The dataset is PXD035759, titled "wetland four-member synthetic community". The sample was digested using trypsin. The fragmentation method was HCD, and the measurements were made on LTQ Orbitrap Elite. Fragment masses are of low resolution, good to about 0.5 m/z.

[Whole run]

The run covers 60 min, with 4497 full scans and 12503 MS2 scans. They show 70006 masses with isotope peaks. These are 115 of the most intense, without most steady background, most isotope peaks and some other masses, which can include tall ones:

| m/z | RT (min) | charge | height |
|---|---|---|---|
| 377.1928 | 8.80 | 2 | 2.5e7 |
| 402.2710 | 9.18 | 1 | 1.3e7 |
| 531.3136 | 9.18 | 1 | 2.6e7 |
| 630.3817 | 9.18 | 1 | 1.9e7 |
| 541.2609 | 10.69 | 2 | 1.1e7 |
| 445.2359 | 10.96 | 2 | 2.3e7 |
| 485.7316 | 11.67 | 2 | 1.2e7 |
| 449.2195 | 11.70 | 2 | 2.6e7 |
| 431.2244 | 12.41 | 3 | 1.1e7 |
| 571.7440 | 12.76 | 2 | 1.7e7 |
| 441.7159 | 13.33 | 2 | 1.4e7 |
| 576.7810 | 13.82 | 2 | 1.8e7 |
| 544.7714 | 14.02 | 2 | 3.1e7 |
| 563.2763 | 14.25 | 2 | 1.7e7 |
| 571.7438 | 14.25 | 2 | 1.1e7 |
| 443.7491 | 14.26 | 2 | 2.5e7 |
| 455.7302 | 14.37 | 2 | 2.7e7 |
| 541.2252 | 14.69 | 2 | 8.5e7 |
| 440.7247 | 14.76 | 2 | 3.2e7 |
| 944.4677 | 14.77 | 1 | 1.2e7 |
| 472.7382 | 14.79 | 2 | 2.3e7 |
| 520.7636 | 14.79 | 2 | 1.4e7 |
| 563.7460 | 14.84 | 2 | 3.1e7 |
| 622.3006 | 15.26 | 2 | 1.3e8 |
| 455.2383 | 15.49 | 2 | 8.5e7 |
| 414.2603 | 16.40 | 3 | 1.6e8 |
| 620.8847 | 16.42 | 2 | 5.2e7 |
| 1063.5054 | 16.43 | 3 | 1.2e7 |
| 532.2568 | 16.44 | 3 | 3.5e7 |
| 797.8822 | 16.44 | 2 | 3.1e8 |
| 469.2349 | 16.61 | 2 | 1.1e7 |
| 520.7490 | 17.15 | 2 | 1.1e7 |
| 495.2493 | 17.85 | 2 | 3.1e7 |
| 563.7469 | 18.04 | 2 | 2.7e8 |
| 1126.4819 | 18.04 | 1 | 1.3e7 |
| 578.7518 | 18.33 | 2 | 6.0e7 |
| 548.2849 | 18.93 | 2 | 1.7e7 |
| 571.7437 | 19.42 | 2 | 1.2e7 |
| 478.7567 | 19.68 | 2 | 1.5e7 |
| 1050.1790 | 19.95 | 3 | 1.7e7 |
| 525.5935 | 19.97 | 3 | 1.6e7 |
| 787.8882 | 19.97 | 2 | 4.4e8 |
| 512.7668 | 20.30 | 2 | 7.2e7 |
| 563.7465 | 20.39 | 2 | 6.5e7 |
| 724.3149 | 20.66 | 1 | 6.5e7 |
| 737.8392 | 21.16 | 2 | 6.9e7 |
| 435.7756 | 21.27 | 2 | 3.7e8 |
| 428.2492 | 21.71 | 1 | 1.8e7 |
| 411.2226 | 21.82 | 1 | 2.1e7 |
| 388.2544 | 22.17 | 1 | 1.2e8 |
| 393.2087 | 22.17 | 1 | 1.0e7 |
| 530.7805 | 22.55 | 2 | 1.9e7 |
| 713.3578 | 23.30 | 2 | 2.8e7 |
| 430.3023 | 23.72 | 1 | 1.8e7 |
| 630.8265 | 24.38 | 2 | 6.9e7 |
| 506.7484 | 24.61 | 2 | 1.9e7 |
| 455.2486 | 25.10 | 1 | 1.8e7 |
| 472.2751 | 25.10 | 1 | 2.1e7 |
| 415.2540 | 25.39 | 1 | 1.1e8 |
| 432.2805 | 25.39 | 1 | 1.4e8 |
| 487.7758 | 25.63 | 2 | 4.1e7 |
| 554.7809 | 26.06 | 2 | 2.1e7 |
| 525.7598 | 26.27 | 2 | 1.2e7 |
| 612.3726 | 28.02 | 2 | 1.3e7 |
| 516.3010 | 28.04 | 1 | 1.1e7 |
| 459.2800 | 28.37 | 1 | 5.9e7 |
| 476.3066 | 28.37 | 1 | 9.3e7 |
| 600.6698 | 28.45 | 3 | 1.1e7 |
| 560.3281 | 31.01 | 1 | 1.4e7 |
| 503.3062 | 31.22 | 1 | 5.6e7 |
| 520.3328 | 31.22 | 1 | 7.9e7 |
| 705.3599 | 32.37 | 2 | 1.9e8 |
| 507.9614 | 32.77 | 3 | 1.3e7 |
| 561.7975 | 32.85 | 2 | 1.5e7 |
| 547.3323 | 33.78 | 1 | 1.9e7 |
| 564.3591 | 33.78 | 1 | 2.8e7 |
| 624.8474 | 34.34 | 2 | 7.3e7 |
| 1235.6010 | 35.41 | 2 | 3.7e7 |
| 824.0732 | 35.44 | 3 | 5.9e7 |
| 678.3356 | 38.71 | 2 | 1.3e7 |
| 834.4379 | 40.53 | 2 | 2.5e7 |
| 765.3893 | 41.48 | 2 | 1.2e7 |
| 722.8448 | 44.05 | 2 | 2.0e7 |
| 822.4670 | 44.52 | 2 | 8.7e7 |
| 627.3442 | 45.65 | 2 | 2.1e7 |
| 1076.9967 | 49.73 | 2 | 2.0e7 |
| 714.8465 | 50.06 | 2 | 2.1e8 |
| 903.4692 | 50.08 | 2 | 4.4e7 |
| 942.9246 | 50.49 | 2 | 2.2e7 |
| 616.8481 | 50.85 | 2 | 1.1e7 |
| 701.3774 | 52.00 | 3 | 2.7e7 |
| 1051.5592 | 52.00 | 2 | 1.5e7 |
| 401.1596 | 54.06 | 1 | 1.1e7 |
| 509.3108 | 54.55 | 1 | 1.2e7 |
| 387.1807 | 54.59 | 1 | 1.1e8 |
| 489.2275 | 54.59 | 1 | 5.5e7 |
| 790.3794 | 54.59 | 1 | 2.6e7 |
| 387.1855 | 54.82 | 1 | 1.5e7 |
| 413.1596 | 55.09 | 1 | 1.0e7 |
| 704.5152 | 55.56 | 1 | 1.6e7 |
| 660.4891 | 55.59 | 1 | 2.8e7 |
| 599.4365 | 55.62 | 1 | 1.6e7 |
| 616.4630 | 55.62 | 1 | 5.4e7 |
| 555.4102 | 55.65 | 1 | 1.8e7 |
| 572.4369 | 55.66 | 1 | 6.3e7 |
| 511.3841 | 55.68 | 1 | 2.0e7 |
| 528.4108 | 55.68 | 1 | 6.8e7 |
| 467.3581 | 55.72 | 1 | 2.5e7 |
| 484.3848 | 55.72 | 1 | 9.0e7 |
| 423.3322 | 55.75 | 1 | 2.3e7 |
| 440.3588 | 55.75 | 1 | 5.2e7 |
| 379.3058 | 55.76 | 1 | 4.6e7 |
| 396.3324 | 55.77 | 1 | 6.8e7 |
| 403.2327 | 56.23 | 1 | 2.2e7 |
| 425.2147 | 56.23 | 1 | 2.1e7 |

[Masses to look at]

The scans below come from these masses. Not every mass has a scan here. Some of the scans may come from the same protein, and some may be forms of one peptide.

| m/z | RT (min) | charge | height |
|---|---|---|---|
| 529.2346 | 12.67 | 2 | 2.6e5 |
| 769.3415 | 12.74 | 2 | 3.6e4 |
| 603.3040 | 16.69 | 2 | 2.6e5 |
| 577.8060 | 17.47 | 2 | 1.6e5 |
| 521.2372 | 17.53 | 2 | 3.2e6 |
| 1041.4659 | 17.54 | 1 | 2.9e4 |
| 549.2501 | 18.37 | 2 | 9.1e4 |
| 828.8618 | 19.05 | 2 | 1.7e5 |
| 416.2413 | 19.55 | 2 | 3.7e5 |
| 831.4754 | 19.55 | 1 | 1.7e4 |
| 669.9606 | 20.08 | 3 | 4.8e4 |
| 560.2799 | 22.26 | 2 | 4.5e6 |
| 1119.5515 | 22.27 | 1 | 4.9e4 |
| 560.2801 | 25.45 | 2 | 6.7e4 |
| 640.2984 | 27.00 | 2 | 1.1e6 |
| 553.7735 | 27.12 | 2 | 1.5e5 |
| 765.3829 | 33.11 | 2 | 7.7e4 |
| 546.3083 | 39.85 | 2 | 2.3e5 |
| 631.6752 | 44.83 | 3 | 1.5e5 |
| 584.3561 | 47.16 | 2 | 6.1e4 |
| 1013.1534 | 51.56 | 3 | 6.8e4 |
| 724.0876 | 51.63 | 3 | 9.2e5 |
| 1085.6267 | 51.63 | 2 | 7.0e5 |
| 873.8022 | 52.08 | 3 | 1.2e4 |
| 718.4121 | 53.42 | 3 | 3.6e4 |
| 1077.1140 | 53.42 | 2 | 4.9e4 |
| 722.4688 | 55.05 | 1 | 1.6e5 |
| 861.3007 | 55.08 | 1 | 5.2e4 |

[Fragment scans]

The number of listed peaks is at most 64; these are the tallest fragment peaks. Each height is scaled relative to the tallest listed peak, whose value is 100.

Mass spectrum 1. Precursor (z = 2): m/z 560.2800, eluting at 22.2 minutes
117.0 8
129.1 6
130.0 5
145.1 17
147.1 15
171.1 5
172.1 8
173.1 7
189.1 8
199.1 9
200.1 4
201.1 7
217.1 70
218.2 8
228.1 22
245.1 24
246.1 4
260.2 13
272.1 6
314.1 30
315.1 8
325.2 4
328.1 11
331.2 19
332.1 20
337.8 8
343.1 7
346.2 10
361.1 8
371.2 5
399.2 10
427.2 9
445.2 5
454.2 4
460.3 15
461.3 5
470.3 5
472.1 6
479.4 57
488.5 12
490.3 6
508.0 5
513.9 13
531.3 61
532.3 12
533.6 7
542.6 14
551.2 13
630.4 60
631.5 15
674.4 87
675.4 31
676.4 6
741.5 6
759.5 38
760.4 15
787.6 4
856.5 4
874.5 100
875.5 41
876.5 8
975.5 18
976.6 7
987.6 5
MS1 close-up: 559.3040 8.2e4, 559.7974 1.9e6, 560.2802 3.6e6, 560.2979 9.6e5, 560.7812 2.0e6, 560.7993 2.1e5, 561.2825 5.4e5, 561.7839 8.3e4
Identified fragments: 147.1 -> y1 +K; 260.2 -> y2 +L; 331.2 -> y3 +A; 460.3 -> y4 +E; 531.3 -> y5 +A; 630.4 -> y6 +V; 759.5 -> y7 +E; 874.5 -> y8 +D; 975.5 -> y9 +T; 488.5 -> y9^2; 145.1 -> b2 +GS; 246.1 -> b3 +T; 361.1 -> b4 +D; 490.3 -> b5 +E; 129.1 -> y1-18; 741.5 -> y7-18; 856.5 -> y8-18; 479.4 -> y9-18^2; 228.1 -> b3-18; 343.1 -> b4-18; 117.0 -> a2; 551.2 -> p-18^2; 461.3 -> y4+i; 532.3 -> y5+i; 631.5 -> y6+i; 760.4 -> y7+i; 875.5 -> y8+i; 976.6 -> y9+i
Suggested sequence: GSTDEVAEALK - 99%

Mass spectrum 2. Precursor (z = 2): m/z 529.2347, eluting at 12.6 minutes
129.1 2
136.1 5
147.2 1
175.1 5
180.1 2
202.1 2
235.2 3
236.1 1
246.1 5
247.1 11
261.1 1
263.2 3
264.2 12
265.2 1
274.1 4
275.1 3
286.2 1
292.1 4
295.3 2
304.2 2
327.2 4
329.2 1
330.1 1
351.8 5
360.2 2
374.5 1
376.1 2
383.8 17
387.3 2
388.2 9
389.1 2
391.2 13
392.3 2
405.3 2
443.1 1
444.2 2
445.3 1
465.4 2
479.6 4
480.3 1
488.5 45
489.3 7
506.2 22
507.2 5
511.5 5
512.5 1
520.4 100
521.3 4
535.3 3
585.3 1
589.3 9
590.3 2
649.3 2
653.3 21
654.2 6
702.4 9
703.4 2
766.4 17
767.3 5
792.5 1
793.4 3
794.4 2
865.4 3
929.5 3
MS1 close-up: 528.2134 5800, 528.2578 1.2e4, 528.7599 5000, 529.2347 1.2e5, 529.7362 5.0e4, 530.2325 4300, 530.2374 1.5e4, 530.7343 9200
Identified fragments: 175.1 -> y1 +R; 304.2 -> y2 +E; 391.2 -> y3 +S; 506.2 -> y4 +D; 653.3 -> y5 +M[Oxidation]; 327.2 -> y5^2; 766.4 -> y6 +L; 383.8 -> y6^2; 929.5 -> y7 +Y; 292.1 -> b2 +QY; 274.1 -> b2-18; 388.2 -> b3-17; 535.3 -> b4-17; 649.3 -> b5-18; 865.4 -> b7-18; 264.2 -> a2; 520.4 -> p-18^2; 136.1 -> Imm-Y; 389.1 -> b3-17+i; 392.3 -> y3+i; 507.2 -> y4+i; 654.2 -> y5+i; 767.3 -> y6+i
Suggested sequence: QYLM[Oxidation]DSER - 99%

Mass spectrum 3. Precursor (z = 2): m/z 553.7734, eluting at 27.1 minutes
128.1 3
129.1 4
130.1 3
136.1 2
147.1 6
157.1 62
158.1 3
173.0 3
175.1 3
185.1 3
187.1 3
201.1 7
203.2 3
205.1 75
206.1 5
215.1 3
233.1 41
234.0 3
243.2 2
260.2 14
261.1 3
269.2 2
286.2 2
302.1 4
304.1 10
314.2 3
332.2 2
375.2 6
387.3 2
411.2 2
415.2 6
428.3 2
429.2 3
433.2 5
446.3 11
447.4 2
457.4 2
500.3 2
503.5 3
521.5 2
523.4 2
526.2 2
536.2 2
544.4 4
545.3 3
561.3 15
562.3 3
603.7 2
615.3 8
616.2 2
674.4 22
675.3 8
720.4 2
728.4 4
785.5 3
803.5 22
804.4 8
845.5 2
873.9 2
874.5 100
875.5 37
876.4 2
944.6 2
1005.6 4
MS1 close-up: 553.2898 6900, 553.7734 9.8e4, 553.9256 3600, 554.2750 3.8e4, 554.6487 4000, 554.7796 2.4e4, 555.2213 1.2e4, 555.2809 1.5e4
Identified fragments: 147.1 -> y1 +K; 260.2 -> y2 +L; 375.2 -> y3 +D; 446.3 -> y4 +A; 561.3 -> y5 +D; 674.4 -> y6 +I; 803.5 -> y7 +E; 874.5 -> y8 +A; 1005.6 -> y9 +M; 233.1 -> b2 +TM; 304.1 -> b3 +A; 433.2 -> b4 +E; 129.1 -> y1-18; 785.5 -> y7-18; 215.1 -> b2-18; 286.2 -> b3-18; 415.2 -> b4-18; 205.1 -> a2; 447.4 -> y4+i; 562.3 -> y5+i; 675.3 -> y6+i; 804.4 -> y7+i; 875.5 -> y8+i
Suggested sequence: TMAEIDADLK - 99%

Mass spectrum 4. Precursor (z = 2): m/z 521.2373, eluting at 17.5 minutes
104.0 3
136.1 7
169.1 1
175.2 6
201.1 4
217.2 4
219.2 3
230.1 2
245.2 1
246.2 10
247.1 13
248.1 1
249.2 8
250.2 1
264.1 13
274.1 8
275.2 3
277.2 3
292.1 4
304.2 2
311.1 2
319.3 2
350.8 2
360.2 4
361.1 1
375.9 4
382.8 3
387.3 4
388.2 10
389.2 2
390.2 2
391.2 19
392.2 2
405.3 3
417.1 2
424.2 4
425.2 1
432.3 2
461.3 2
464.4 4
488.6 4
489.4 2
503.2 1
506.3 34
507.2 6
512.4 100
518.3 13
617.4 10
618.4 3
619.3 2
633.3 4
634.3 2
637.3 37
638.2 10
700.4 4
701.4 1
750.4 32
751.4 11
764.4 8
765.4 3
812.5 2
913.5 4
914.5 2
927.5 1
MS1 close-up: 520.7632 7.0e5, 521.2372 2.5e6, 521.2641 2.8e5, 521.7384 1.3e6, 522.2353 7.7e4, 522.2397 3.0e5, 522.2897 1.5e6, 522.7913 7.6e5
Compared with scan 2, this peptide measures about 15.99 Da lighter. The peaks in common include that scan's b2, y1, y2, y3 and y4. Shifted by that mass, divided by the ion's charge: scan 2's y5 to 637.3, y5^2 to 319.3, y6 to 750.4, y6^2 to 375.9, y7 to 913.5.
Identified fragments: 175.2 -> y1 +R; 304.2 -> y2 +E; 391.2 -> y3 +S; 506.3 -> y4 +D; 637.3 -> y5 +M; 319.3 -> y5^2; 750.4 -> y6 +L; 375.9 -> y6^2; 913.5 -> y7 +Y; 292.1 -> b2 +QY; 405.3 -> b3 +L; 274.1 -> b2-18; 387.3 -> b3-18; 388.2 -> b3-17; 518.3 -> b4-18; 633.3 -> b5-18; 264.1 -> a2; 512.4 -> p-18^2; 104.0 -> Imm-M; 136.1 -> Imm-Y; 389.2 -> b3-17+i; 392.2 -> y3+i; 507.2 -> y4+i; 638.2 -> y5+i; 751.4 -> y6+i; 914.5 -> y7+i
Suggested sequence: QYLMDSER - 99%

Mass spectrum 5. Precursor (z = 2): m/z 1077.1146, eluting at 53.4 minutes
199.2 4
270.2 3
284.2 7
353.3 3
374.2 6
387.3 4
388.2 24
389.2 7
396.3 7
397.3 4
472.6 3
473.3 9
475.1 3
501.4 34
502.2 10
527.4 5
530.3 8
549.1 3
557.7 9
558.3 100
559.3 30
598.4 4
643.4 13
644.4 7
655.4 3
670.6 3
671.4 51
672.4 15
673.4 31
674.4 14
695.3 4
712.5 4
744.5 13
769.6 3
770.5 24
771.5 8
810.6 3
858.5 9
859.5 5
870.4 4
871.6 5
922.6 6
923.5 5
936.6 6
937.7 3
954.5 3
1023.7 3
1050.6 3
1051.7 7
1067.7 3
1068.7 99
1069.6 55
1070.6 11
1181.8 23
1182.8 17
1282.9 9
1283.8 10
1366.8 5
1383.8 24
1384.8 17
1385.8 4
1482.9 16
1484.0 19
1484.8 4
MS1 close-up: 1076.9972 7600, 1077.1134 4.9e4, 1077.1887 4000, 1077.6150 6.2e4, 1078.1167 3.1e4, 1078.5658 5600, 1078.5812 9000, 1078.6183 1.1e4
Identified fragments: 374.2 -> y3 +NIK; 673.4 -> y6 +PTT; 744.5 -> y7 +A; 858.5 -> y8 +N; 1068.7 -> y10 +PI; 1181.8 -> y11 +L; 1282.9 -> y12 +T; 1383.8 -> y13 +T; 1482.9 -> y14 +V; 388.2 -> b3 +[Gln->pyro-Glu]-QYL; 501.4 -> b4 +L; 558.3 -> b5 +G; 671.4 -> b6 +I; 770.5 -> b7 +V; 871.6 -> b8 +T; 655.4 -> y6-18; 1050.6 -> y10-18; 1051.7 -> y10-17; 1366.8 -> y13-17; 1067.7 -> b10-18; 473.3 -> a4; 530.3 -> a5; 643.4 -> a6; 389.2 -> b3+i; 502.2 -> b4+i; 672.4 -> b6+i; 674.4 -> y6+i; 771.5 -> b7+i; 859.5 -> y8+i; 1069.6 -> y10+i; 1384.8 -> y13+i
Suggested sequence: [Gln->pyro-Glu]-QYLLGIVTTLPINAPTTNIK - 99%

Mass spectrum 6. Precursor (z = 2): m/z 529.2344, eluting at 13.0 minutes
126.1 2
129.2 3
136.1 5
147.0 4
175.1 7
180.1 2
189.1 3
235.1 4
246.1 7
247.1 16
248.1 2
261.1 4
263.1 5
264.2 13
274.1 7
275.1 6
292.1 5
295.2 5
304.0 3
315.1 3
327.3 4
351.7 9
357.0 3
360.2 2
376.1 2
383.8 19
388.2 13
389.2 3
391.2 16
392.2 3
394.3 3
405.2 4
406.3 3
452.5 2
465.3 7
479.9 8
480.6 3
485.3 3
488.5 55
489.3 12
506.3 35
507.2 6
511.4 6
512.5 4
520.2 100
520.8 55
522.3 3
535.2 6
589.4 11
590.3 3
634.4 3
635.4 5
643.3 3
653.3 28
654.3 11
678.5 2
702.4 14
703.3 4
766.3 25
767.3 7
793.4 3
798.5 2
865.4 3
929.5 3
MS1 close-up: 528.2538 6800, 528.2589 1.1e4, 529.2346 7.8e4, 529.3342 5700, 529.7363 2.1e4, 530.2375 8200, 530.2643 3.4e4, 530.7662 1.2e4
Same precursor as scan 2 and at about the same time. Shared peaks include scan 2's b2, y1, y3, y4, y5, y6, y6^2 and y7.
Identified fragments: 175.1 -> y1 +R; 391.2 -> y3 +SE; 506.3 -> y4 +D; 653.3 -> y5 +M[Oxidation]; 766.3 -> y6 +L; 383.8 -> y6^2; 929.5 -> y7 +Y; 292.1 -> b2 +QY; 405.2 -> b3 +L; 274.1 -> b2-18; 388.2 -> b3-17; 535.2 -> b4-17; 865.4 -> b7-18; 264.2 -> a2; 520.2 -> p-18^2; 136.1 -> Imm-Y; 389.2 -> b3-17+i; 392.2 -> y3+i; 507.2 -> y4+i; 654.3 -> y5+i; 767.3 -> y6+i
Suggested sequence: QYLM[Oxidation]DSER - 99%

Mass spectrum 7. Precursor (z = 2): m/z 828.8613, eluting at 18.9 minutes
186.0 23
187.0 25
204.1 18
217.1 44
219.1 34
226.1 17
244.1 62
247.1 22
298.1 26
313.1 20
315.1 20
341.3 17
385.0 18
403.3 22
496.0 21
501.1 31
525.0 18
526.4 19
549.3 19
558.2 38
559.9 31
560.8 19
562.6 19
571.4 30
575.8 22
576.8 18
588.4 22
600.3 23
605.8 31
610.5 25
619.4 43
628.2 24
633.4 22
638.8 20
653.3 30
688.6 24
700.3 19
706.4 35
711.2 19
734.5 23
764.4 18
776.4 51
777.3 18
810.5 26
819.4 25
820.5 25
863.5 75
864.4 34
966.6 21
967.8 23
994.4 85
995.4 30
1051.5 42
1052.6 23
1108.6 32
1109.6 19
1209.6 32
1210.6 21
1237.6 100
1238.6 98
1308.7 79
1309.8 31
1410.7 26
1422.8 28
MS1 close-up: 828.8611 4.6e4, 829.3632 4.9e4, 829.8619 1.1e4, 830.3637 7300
Identified fragments: 549.3 -> y5; 1410.7 -> y13; 247.1 -> b2 +FV; 633.4 -> b5 +TRE; 734.5 -> b6 +T; 863.5 -> b7 +E; 994.4 -> b8 +M; 1051.5 -> b9 +G; 526.4 -> b9^2; 1108.6 -> b10 +G; 1237.6 -> b11 +E; 619.4 -> b11^2; 1308.7 -> b12 +A; 1422.8 -> b13 +N; 776.4 -> b14^2 +E; 403.3 -> y4-17; 219.1 -> a2; 966.6 -> a8; 864.4 -> b7+i; 995.4 -> b8+i; 1052.6 -> b9+i; 1109.6 -> b10+i; 1238.6 -> b11+i; 1309.8 -> b12+i
Suggested sequence: FVTRETEMGGEANES - 99%

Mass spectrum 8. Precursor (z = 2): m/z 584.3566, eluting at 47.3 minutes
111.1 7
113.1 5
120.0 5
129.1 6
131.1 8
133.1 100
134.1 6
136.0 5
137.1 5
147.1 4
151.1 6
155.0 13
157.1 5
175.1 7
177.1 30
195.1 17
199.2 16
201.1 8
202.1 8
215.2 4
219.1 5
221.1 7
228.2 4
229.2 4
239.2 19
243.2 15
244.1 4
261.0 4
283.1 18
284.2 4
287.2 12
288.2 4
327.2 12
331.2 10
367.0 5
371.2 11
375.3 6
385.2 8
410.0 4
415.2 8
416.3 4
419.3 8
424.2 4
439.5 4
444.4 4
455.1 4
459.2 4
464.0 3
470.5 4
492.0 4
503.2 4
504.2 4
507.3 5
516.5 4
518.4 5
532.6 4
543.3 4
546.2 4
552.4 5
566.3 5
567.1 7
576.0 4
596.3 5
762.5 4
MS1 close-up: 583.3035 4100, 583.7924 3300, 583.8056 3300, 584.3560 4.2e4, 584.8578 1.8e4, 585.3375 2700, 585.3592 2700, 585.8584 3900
Identified fragments: none made
Suggested sequence: no confident match

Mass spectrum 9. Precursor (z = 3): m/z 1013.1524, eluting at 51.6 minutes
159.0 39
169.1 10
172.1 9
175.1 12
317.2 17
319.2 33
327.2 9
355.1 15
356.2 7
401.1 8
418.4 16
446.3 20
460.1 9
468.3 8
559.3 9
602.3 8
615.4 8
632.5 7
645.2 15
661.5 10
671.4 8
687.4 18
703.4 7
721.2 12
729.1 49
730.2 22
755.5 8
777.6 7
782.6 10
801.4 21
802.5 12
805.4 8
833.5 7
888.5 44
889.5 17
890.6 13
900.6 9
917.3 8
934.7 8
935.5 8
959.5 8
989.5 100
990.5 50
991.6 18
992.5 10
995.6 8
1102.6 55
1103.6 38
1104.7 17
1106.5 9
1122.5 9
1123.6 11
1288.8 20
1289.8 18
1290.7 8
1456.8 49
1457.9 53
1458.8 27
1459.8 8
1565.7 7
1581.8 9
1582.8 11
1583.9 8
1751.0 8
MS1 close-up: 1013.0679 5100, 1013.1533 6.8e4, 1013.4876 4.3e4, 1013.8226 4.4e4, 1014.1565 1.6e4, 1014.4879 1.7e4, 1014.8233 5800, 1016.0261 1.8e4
Identified fragments: 175.1 -> y1 +R; 317.2 -> y3 +AA; 446.3 -> y4 +E; 559.3 -> y5 +I; 687.4 -> y6 +Q; 801.4 -> y7 +N; 888.5 -> y8 +S; 989.5 -> y9 +T; 1102.6 -> y10 +I; 1288.8 -> y11 +W; 645.2 -> y11^2; 1456.8 -> y13 +PA; 729.1 -> y13^2; 172.1 -> b2 +GN; 319.2 -> b3 +F; 418.4 -> b4 +V; 805.4 -> b8; 1122.5 -> b11 +FGI; 661.5 -> b13^2 +QA; 1581.8 -> b15 +ME; 602.3 -> b6-17; 782.6 -> b15-18^2; 959.5 -> b18-18^2; 159.0 -> Imm-W; 802.5 -> y7+i; 889.5 -> y8+i; 990.5 -> y9+i; 1103.6 -> y10+i; 1289.8 -> y11+i; 1457.9 -> y13+i
Suggested sequence: GNFVSNGEFGIQAMEPAWITSNQIEAAR - 99%

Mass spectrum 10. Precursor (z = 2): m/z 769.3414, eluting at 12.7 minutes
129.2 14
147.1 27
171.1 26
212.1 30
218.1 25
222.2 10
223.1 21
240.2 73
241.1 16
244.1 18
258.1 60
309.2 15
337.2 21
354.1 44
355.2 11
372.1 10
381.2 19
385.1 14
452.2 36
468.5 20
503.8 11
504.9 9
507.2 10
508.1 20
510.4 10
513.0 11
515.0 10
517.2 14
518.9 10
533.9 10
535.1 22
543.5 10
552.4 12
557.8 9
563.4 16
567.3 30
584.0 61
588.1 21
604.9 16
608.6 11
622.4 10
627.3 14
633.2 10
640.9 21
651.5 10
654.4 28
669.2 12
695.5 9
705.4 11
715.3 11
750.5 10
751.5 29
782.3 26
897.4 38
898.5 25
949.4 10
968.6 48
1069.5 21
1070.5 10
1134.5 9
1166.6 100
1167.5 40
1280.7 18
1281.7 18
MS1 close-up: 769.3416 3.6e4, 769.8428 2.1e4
Identified fragments: 147.1 -> y1 +K; 218.1 -> y2 +A; 381.2 -> y3 +Y; 452.2 -> y4 +A; 567.3 -> y5 +D; 654.4 -> y6 +S; 782.3 -> y7 +Q; 897.4 -> y8 +D; 968.6 -> y9 +A; 1069.5 -> y10 +T; 1166.6 -> y11 +P; 584.0 -> y11^2; 1280.7 -> y12 +N; 640.9 -> y12^2; 258.1 -> b2 +EQ; 372.1 -> b3 +N; 129.2 -> y1-18; 240.2 -> b2-18; 354.1 -> b3-18; 898.5 -> y8+i; 1070.5 -> y10+i; 1167.5 -> y11+i; 1281.7 -> y12+i
Suggested sequence: EQNPTADQSDAYAK - 99%

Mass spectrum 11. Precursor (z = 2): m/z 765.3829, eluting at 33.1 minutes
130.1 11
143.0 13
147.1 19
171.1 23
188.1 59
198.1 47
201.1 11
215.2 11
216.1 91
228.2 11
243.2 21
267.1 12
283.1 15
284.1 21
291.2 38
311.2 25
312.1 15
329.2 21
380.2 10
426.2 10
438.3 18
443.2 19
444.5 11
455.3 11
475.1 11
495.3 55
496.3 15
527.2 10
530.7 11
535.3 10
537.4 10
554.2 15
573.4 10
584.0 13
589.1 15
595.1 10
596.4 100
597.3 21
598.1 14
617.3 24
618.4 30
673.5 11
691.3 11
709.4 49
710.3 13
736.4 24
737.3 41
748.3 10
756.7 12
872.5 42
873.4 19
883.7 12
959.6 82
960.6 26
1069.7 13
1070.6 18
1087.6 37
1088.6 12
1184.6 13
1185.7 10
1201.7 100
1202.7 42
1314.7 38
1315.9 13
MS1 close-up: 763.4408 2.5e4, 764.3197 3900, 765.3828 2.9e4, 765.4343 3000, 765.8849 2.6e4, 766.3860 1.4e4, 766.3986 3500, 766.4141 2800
Identified fragments: 147.1 -> y1 +K; 291.2 -> y3 +GS; 438.3 -> y4 +F; 495.3 -> y5 +G; 596.4 -> y6 +T; 709.4 -> y7 +I; 872.5 -> y8 +Y; 959.6 -> y9 +S; 1087.6 -> y10 +Q; 1201.7 -> y11 +N; 1314.7 -> y12 +L; 216.1 -> b2 +NT; 329.2 -> b3 +L; 443.2 -> b4 +N; 130.1 -> y1-17; 1184.6 -> y11-17; 198.1 -> b2-18; 311.2 -> b3-18; 426.2 -> b4-17; 554.2 -> b5-17; 188.1 -> a2; 756.7 -> p-18^2; 496.3 -> y5+i; 597.3 -> y6+i; 710.3 -> y7+i; 873.4 -> y8+i; 960.6 -> y9+i; 1088.6 -> y10+i; 1185.7 -> y11-17+i; 1202.7 -> y11+i; 1315.9 -> y12+i
Suggested sequence: NTLNQSYITGFGSK - 99%

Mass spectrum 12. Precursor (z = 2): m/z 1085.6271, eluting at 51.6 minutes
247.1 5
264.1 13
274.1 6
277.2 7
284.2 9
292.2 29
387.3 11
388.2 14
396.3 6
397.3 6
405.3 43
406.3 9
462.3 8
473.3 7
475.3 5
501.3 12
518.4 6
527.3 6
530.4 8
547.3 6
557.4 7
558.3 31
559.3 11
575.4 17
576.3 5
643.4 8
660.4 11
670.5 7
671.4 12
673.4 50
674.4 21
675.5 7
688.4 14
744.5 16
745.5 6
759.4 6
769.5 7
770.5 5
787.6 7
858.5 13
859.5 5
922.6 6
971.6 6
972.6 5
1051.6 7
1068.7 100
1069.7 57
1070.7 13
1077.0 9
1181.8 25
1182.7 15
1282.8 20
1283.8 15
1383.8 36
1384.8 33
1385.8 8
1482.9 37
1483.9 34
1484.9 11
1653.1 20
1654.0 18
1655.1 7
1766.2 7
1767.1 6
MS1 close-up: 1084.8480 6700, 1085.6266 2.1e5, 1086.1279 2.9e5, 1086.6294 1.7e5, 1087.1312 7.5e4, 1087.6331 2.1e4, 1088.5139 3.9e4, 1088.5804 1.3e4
Compared with scan 5, this peptide measures about 17.02 Da heavier. Recurring here: scan 5's y6, y7, y8, y10, y11, y12, y13 and y14. Shifted by that mass: that scan's b3 to 405.3, b4 to 518.4, b5 to 575.4, b6 to 688.4, b7 to 787.6.
Identified fragments: 475.3 -> y4; 673.4 -> y6 +PT; 744.5 -> y7 +A; 858.5 -> y8 +N; 1068.7 -> y10 +PI; 1181.8 -> y11 +L; 1282.8 -> y12 +T; 1383.8 -> y13 +T; 1482.9 -> y14 +V; 1653.1 -> y16 +GI; 1766.2 -> y17 +L; 292.2 -> b2 +QY; 405.3 -> b3 +L; 518.4 -> b4 +L; 575.4 -> b5 +G; 688.4 -> b6 +I; 787.6 -> b7 +V; 1051.6 -> y10-17; 274.1 -> b2-18; 387.3 -> b3-18; 388.2 -> b3-17; 501.3 -> b4-17; 557.4 -> b5-18; 558.3 -> b5-17; 670.5 -> b6-18; 671.4 -> b6-17; 769.5 -> b7-18; 264.1 -> a2; 547.3 -> a5; 660.4 -> a6; 759.4 -> a7; 406.3 -> b3+i; 674.4 -> y6+i; 745.5 -> y7+i; 859.5 -> y8+i; 1069.7 -> y10+i; 1283.8 -> y12+i; 1384.8 -> y13+i; 1483.9 -> y14+i; 1654.0 -> y16+i; 1767.1 -> y17+i
Suggested sequence: QYLLGIVTTLPINAPTTNIK - 99%

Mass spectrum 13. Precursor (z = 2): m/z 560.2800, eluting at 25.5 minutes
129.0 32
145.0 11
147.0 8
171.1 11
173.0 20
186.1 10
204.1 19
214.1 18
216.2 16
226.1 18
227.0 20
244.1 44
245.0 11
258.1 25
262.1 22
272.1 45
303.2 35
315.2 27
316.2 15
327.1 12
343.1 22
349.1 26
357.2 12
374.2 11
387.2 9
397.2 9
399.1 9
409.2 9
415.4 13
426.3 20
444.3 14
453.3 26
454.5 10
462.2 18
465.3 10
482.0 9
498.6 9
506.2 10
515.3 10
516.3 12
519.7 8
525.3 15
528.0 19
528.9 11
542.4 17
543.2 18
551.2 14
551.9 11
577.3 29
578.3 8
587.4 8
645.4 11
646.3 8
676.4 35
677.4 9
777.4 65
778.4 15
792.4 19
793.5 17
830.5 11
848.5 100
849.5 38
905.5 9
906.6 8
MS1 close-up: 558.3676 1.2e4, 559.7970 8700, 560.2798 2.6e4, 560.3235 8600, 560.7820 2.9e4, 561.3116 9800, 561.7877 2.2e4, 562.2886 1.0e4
Identified fragments: 262.1 -> y2 +KD; 349.1 -> y3 +S; 462.2 -> y4 +L; 577.3 -> y5 +D; 676.4 -> y6 +V; 777.4 -> y7 +T; 848.5 -> y8 +A; 173.0 -> b2 +DG; 272.1 -> b3 +V; 343.1 -> b4 +A; 543.2 -> b6 +TV; 426.3 -> b5-18; 525.3 -> b6-18; 145.0 -> a2; 244.1 -> a3; 315.2 -> a4; 444.3 -> b5 or y4-18; 551.2 -> p-18^2; 578.3 -> y5+i; 677.4 -> y6+i; 778.4 -> y7+i; 849.5 -> y8+i
Suggested sequence: DGVATVDLSKD - 99%

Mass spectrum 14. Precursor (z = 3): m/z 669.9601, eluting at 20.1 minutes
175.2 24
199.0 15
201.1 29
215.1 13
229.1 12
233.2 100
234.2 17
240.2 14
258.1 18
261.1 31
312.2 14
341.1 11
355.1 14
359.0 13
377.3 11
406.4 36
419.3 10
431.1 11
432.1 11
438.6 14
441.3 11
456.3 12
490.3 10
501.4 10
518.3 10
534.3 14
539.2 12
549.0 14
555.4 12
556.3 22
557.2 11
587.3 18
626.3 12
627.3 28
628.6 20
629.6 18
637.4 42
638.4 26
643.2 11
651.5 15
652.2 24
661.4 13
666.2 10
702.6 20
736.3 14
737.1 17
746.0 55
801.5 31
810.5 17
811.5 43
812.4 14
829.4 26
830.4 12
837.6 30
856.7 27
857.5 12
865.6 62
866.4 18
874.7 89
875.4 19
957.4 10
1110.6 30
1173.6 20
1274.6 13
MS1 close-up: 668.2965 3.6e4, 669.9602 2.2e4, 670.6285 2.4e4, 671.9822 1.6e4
Identified fragments: none made
Suggested sequence: no confident match

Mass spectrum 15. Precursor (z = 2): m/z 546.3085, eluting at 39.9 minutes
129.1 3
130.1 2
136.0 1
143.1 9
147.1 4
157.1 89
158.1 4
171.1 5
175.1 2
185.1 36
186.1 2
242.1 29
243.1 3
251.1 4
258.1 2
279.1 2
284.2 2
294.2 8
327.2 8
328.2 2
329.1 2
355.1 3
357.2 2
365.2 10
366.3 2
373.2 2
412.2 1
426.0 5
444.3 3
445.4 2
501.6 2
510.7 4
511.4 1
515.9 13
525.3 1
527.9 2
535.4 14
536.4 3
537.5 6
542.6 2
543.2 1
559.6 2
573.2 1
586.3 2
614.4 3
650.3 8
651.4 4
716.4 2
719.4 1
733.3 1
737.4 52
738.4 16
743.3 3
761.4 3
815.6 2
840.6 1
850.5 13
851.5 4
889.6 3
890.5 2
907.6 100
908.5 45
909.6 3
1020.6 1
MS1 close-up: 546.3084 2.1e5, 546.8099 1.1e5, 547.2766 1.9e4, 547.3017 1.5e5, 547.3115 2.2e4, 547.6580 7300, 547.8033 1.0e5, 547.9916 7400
Identified fragments: 147.1 -> y1 +K; 294.2 -> y2 +F; 365.2 -> y3 +A; 535.4 -> y5 +GL; 650.3 -> y6 +D; 737.4 -> y7 +S; 850.5 -> y8 +L; 907.6 -> y9 +G; 185.1 -> b2 +AL; 242.1 -> b3 +G; 355.1 -> b4 +L; 614.4 -> b7 +SDG; 129.1 -> y1-18; 889.6 -> y9-18; 157.1 -> a2; 327.2 -> a4; 537.5 -> p-18^2; 366.3 -> y3+i; 536.4 -> y5+i; 651.4 -> y6+i; 738.4 -> y7+i; 851.5 -> y8+i; 908.5 -> y9+i
Suggested sequence: ALGLSDGLAFK - 99%

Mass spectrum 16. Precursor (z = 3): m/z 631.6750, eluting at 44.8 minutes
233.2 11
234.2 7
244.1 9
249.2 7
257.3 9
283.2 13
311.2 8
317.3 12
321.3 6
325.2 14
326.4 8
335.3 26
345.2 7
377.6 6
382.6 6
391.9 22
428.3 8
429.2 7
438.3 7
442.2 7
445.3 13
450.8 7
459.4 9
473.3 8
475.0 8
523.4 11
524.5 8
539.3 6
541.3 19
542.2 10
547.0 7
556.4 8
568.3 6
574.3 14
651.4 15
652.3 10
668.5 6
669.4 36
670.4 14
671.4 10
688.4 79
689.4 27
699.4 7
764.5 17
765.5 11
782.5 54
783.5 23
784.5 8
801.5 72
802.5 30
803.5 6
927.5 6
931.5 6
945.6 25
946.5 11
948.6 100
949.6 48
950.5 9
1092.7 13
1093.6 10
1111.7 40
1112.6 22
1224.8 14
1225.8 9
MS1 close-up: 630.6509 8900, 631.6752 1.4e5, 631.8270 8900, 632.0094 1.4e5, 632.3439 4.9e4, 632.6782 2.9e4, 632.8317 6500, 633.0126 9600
Identified fragments: 317.3 -> y3 +GIK; 445.3 -> y4 +Q; 574.3 -> y5 +E; 688.4 -> y6 +N; 801.5 -> y7 +I; 948.6 -> y8 +F; 475.0 -> y8^2; 1111.7 -> y9 +Y; 1224.8 -> y10 +L; 244.1 -> b2 +DK; 345.2 -> b3 +T; 442.2 -> b4 +P; 541.3 -> b5 +V; 669.4 -> b6 +Q; 335.3 -> b6^2; 782.5 -> b7 +L; 391.9 -> b7^2; 945.6 -> b8 +Y; 473.3 -> b8^2; 1092.7 -> b9 +F; 547.0 -> b9^2; 428.3 -> y4-17; 931.5 -> y8-17; 523.4 -> b5-18; 764.5 -> b7-18; 927.5 -> b8-18; 556.4 -> y9^2 or y5-18; 651.4 -> b6-18 or b11-18^2; 689.4 -> y6+i; 802.5 -> y7+i; 946.5 -> b8+i; 949.6 -> y8+i; 1093.6 -> b9+i; 1112.6 -> y9+i; 1225.8 -> y10+i
Suggested sequence: DKTPVQLYFINEQGIK - 99%

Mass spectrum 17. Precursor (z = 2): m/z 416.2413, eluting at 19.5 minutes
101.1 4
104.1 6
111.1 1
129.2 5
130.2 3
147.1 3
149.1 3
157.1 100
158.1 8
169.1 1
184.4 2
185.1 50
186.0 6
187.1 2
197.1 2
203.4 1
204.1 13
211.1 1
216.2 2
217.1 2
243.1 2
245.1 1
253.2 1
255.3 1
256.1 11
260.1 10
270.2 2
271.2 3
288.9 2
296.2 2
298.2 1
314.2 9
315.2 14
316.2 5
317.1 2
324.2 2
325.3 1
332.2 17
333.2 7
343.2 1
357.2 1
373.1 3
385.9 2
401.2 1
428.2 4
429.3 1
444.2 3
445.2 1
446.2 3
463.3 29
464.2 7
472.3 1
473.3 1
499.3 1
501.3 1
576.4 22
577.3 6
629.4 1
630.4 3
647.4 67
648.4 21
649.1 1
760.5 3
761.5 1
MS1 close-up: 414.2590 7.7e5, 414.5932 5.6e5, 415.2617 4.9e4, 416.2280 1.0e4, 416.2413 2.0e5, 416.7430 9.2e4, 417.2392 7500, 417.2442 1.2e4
Identified fragments: 147.1 -> y1 +K; 204.1 -> y2 +G; 332.2 -> y3 +Q; 463.3 -> y4 +M; 576.4 -> y5 +L; 288.9 -> y5^2; 647.4 -> y6 +A; 760.5 -> y7 +L; 185.1 -> b2 +AL; 256.1 -> b3 +A; 129.2 -> y1-18; 314.2 -> y3-18; 315.2 -> y3-17; 446.2 -> y4-17; 630.4 -> y6-17; 157.1 -> a2; 104.1 -> Imm-M; 464.2 -> y4+i; 577.3 -> y5+i; 648.4 -> y6+i; 761.5 -> y7+i
Suggested sequence: ALALMQGK - 99%

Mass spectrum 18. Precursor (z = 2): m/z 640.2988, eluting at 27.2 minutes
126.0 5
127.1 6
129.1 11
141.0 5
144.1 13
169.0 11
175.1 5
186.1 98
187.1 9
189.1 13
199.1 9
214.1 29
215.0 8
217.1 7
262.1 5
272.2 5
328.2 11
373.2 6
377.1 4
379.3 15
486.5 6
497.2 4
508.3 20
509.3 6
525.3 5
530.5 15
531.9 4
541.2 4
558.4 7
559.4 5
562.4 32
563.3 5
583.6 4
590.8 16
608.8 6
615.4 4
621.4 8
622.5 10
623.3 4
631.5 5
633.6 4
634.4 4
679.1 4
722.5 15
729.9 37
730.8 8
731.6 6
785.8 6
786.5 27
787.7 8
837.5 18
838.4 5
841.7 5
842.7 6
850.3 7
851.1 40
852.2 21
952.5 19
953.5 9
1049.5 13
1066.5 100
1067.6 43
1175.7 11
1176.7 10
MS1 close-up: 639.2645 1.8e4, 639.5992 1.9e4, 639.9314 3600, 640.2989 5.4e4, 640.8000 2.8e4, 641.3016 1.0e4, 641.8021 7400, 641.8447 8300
Identified fragments: 175.1 -> y1 +R; 379.3 -> y3 +GF; 508.3 -> y4 +E; 621.4 -> y5 +I; 722.5 -> y6 +T; 837.5 -> y7 +D; 952.5 -> y8 +D; 1066.5 -> y9 +N; 214.1 -> b2 +NV; 328.2 -> b3 +N; 1049.5 -> y9-17; 541.2 -> b5-17; 186.1 -> a2; 509.3 -> y4+i; 838.4 -> y7+i; 953.5 -> y8+i; 1067.6 -> y9+i
Suggested sequence: NVNDDTIEGFR - 99%

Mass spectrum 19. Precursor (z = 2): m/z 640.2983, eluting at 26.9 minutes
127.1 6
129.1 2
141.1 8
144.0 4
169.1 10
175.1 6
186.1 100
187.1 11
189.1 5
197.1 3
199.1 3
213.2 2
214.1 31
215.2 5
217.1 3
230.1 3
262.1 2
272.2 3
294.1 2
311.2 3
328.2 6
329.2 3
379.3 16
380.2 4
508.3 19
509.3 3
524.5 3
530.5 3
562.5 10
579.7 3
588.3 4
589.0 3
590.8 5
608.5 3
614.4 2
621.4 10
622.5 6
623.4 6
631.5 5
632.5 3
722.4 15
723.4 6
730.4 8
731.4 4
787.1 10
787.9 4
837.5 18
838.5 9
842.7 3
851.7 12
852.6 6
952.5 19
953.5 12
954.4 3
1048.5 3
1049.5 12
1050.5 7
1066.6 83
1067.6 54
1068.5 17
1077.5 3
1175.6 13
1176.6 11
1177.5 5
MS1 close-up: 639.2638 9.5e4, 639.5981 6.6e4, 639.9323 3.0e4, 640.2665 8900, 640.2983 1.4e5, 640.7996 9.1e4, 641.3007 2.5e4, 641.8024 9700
The same precursor as scan 18 and at about the same time. The peaks in common include that scan's y1, y3, y4, y5, y6, y7, y8 and y9.
Identified fragments: 175.1 -> y1 +R; 379.3 -> y3 +GF; 508.3 -> y4 +E; 621.4 -> y5 +I; 722.4 -> y6 +T; 837.5 -> y7 +D; 952.5 -> y8 +D; 1066.6 -> y9 +N; 214.1 -> b2 +NV; 328.2 -> b3 +N; 1048.5 -> y9-18; 1049.5 -> y9-17; 197.1 -> b2-17; 311.2 -> b3-17; 186.1 -> a2; 1077.5 -> a10; 380.2 -> y3+i; 509.3 -> y4+i; 723.4 -> y6+i; 838.5 -> y7+i; 953.5 -> y8+i; 1050.5 -> y9-17+i; 1067.6 -> y9+i
Suggested sequence: NVNDDTIEGFR - 99%

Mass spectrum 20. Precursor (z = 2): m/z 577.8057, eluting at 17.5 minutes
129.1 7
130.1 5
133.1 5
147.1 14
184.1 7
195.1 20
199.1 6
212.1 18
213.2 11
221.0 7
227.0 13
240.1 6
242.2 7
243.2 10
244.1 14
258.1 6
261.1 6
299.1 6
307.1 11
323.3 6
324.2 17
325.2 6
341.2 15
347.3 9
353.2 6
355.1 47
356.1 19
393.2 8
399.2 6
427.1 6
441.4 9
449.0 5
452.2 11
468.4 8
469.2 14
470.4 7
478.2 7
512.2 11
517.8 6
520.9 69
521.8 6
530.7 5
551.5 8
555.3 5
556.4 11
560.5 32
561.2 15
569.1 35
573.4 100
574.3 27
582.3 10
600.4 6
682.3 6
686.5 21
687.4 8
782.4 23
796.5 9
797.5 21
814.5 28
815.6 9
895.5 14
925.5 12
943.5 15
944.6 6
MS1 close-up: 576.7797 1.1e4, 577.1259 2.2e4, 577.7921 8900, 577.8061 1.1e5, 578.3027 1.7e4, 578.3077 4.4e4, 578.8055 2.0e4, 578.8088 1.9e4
Identified fragments: 147.1 -> y1 +K; 347.3 -> y3 +TV; 573.4 -> y5 +PE; 686.5 -> y6 +I; 814.5 -> y7 +Q; 943.5 -> y8 +E; 520.9 -> y9^2 +P; 212.1 -> b2 +NP; 341.2 -> b3 +E; 469.2 -> b4 +Q; 582.3 -> b5 +I; 129.1 -> y1-18; 555.3 -> y5-18; 796.5 -> y7-18; 797.5 -> y7-17; 925.5 -> y8-18; 195.1 -> b2-17; 323.3 -> b3-18; 324.2 -> b3-17; 452.2 -> b4-17; 184.1 -> a2; 569.1 -> p-18^2; 574.3 -> y5+i; 687.4 -> y6+i; 815.6 -> y7+i; 944.6 -> y8+i
Suggested sequence: NPEQIPETVK - 99%

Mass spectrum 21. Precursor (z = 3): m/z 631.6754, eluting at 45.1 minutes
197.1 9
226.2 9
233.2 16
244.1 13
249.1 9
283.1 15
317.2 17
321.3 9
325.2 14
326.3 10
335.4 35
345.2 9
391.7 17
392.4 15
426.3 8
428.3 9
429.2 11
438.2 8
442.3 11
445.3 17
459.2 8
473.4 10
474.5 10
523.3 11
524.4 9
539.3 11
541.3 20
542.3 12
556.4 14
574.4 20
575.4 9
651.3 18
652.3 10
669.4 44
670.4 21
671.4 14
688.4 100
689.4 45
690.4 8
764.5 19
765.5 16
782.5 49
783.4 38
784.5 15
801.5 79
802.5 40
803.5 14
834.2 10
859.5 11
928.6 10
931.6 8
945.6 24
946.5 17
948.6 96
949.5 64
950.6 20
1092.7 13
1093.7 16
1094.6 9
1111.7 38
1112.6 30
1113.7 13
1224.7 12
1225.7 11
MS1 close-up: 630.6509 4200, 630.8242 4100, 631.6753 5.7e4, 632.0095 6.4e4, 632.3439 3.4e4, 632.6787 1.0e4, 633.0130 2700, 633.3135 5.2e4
The same precursor as scan 16 and at about the same time. Recurring here: that scan's y3, y4, y5, y6, y7, y8, y9 and y10.
Identified fragments: 317.2 -> y3 +GIK; 445.3 -> y4 +Q; 574.4 -> y5 +E; 688.4 -> y6 +N; 801.5 -> y7 +I; 948.6 -> y8 +F; 1111.7 -> y9 +Y; 1224.7 -> y10 +L; 244.1 -> b2 +DK; 345.2 -> b3 +T; 442.3 -> b4 +P; 541.3 -> b5 +V; 669.4 -> b6 +Q; 335.4 -> b6^2; 782.5 -> b7 +L; 945.6 -> b8 +Y; 473.4 -> b8^2; 1092.7 -> b9 +F; 428.3 -> y4-17; 931.6 -> y8-17; 1093.7 -> y9-18; 226.2 -> b2-18; 523.3 -> b5-18; 764.5 -> b7-18; 556.4 -> y9^2 or y5-18; 651.3 -> b6-18 or b11-18^2; 575.4 -> y5+i; 689.4 -> y6+i; 802.5 -> y7+i; 946.5 -> b8+i; 949.5 -> y8+i; 1094.6 -> y9-18+i; 1112.6 -> y9+i; 1225.7 -> y10+i
Suggested sequence: DKTPVQLYFINEQGIK - 99%

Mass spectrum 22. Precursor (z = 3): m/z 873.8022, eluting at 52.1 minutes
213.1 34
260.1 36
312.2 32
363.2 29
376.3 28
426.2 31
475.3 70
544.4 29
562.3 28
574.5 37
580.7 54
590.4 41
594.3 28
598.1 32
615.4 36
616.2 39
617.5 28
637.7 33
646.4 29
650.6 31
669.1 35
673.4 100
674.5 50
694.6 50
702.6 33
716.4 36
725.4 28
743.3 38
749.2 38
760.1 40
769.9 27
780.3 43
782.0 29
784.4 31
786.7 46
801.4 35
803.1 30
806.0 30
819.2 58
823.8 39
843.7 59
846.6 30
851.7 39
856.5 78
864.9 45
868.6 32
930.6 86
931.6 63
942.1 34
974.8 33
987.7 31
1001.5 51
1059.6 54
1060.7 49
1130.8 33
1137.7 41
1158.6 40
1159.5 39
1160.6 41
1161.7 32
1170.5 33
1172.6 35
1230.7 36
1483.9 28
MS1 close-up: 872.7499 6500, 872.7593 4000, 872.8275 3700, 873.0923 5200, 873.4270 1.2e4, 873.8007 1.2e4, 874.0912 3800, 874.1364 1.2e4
Identified fragments: 260.1 -> y2 +IK; 616.2 -> y6; 673.4 -> y7 +G; 786.7 -> y8 +I; 843.7 -> y9 +G; 930.6 -> y10 +S; 1059.6 -> y11 +E; 1172.6 -> y12 +I; 1483.9 -> y15 +PDV; 475.3 -> b4; 574.5 -> b5 +V; 702.6 -> b6 +Q; 674.5 -> y7+i; 931.6 -> y10+i
Suggested sequence: VDFLVQGTIYPDVIESGIGDAAVIK - 99%

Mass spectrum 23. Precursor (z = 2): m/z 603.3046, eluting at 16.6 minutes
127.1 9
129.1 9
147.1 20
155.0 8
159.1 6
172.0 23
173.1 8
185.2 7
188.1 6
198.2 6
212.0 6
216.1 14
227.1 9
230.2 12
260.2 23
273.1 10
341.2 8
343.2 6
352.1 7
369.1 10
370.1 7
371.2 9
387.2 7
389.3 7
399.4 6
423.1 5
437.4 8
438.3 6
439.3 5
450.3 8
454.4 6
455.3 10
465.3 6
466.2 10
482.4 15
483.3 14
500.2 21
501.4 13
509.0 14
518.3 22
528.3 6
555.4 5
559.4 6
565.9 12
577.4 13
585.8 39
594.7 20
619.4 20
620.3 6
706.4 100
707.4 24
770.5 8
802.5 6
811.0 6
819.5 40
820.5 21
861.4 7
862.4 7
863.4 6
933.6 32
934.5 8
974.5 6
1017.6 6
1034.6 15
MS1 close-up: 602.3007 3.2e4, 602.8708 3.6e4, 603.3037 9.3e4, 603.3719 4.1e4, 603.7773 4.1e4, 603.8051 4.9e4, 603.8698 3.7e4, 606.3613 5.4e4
Identified fragments: 147.1 -> y1 +K; 260.2 -> y2 +L; 389.3 -> y3 +E; 518.3 -> y4 +E; 619.4 -> y5 +T; 706.4 -> y6 +S; 819.5 -> y7 +I; 933.6 -> y8 +N; 1034.6 -> y9 +T; 172.0 -> b2 +GN; 273.1 -> b3 +T; 387.2 -> b4 +N; 500.2 -> b5 +I; 129.1 -> y1-18; 371.2 -> y3-18; 802.5 -> y7-17; 1017.6 -> y9-17; 509.0 -> y9-18^2; 155.0 -> b2-17; 369.1 -> b4-18; 482.4 -> b5-18; 559.4 -> a6; 594.7 -> p-18^2; 620.3 -> y5+i; 707.4 -> y6+i; 820.5 -> y7+i; 934.5 -> y8+i
Suggested sequence: GNTNISTEELK - 99%

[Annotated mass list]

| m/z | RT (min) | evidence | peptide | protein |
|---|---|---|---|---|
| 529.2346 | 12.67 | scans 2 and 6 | QYLM[Oxidation]DSER | cellulase (B8I693) |
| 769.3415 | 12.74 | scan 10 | EQNPTADQSDAYAK | cellulase (B8I693) |
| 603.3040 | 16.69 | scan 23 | GNTNISTEELK | beta-glucosidase (B8I1R3) |
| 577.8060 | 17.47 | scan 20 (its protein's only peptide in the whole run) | NPEQIPETVK | miaB (rests on one peptide) |
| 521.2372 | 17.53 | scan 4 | QYLMDSER | cellulase (B8I693) |
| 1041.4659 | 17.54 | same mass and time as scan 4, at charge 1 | QYLMDSER | cellulase (B8I693) |
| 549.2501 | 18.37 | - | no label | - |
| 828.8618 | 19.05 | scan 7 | FVTRETEMGGEANES | rplP |
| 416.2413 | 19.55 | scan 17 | ALALMQGK | dITP/XTP pyrophosphatase (B8I1A9) |
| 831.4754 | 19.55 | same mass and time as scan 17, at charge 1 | ALALMQGK | dITP/XTP pyrophosphatase (B8I1A9) |
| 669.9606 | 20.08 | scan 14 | no label | - |
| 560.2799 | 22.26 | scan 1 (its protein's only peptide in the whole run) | GSTDEVAEALK | Band 7 protein (B8I1B7) (rests on one peptide) |
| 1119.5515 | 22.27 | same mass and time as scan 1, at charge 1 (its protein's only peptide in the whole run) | GSTDEVAEALK | Band 7 protein (B8I1B7) (rests on one peptide) |
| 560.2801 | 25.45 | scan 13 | DGVATVDLSKD | Cytochrome b5 (B8I5T0) |
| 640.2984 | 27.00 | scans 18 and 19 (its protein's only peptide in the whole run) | NVNDDTIEGFR | carA (rests on one peptide) |
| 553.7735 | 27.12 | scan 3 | TMAEIDADLK | dITP/XTP pyrophosphatase (B8I1A9) |
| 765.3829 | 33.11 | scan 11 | NTLNQSYITGFGSK | Endoglucanase (B8I4R4) |
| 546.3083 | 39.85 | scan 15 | ALGLSDGLAFK | beta-glucosidase (B8I1R3) |
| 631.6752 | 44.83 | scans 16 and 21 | DKTPVQLYFINEQGIK | Cytochrome b5 (B8I5T0) |
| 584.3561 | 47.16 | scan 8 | no label | - |
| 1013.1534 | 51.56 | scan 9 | GNFVSNGEFGIQAMEPAWITSNQIEAAR | rplP |
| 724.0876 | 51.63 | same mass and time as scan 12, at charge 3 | QYLLGIVTTLPINAPTTNIK | cellulase (B8I693) |
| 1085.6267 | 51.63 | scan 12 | QYLLGIVTTLPINAPTTNIK | cellulase (B8I693) |
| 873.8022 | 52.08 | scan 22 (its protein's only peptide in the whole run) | VDFLVQGTIYPDVIESGIGDAAVIK | guaA (rests on one peptide) |
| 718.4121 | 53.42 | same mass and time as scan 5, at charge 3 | [Gln->pyro-Glu]-QYLLGIVTTLPINAPTTNIK | cellulase (B8I693) |
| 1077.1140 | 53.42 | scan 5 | [Gln->pyro-Glu]-QYLLGIVTTLPINAPTTNIK | cellulase (B8I693) |
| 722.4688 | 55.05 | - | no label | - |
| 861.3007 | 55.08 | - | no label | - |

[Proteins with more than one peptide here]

- Scans 2, 4, 5, 6, 10 and 12: 3 peptides of cellulase (Ccel_2530, B8I693). These scans cover residues 57-64, 88-107 and 260-273 of its 412 residues.
- Scans 3 and 17: 2 peptides of dITP/XTP pyrophosphatase (Ccel_1353, B8I1A9). These scans cover residues 167-176 and 185-192 of its 197 residues.
- Scans 7 and 9: 2 peptides of Large ribosomal subunit protein uL16 (rplP, B8I7Y6). These scans cover residues 24-51 and 131-145 of its 145 residues.
- Scans 13, 16 and 21: 2 peptides of Cytochrome b5 (Ccel_0362, B8I5T0). These scans cover residues 51-66 and 122-132 of its 245 residues.
- Scans 15 and 23: 2 peptides of beta-glucosidase (Ccel_3410, B8I1R3). These scans cover residues 257-267 and 525-535 of its 639 residues.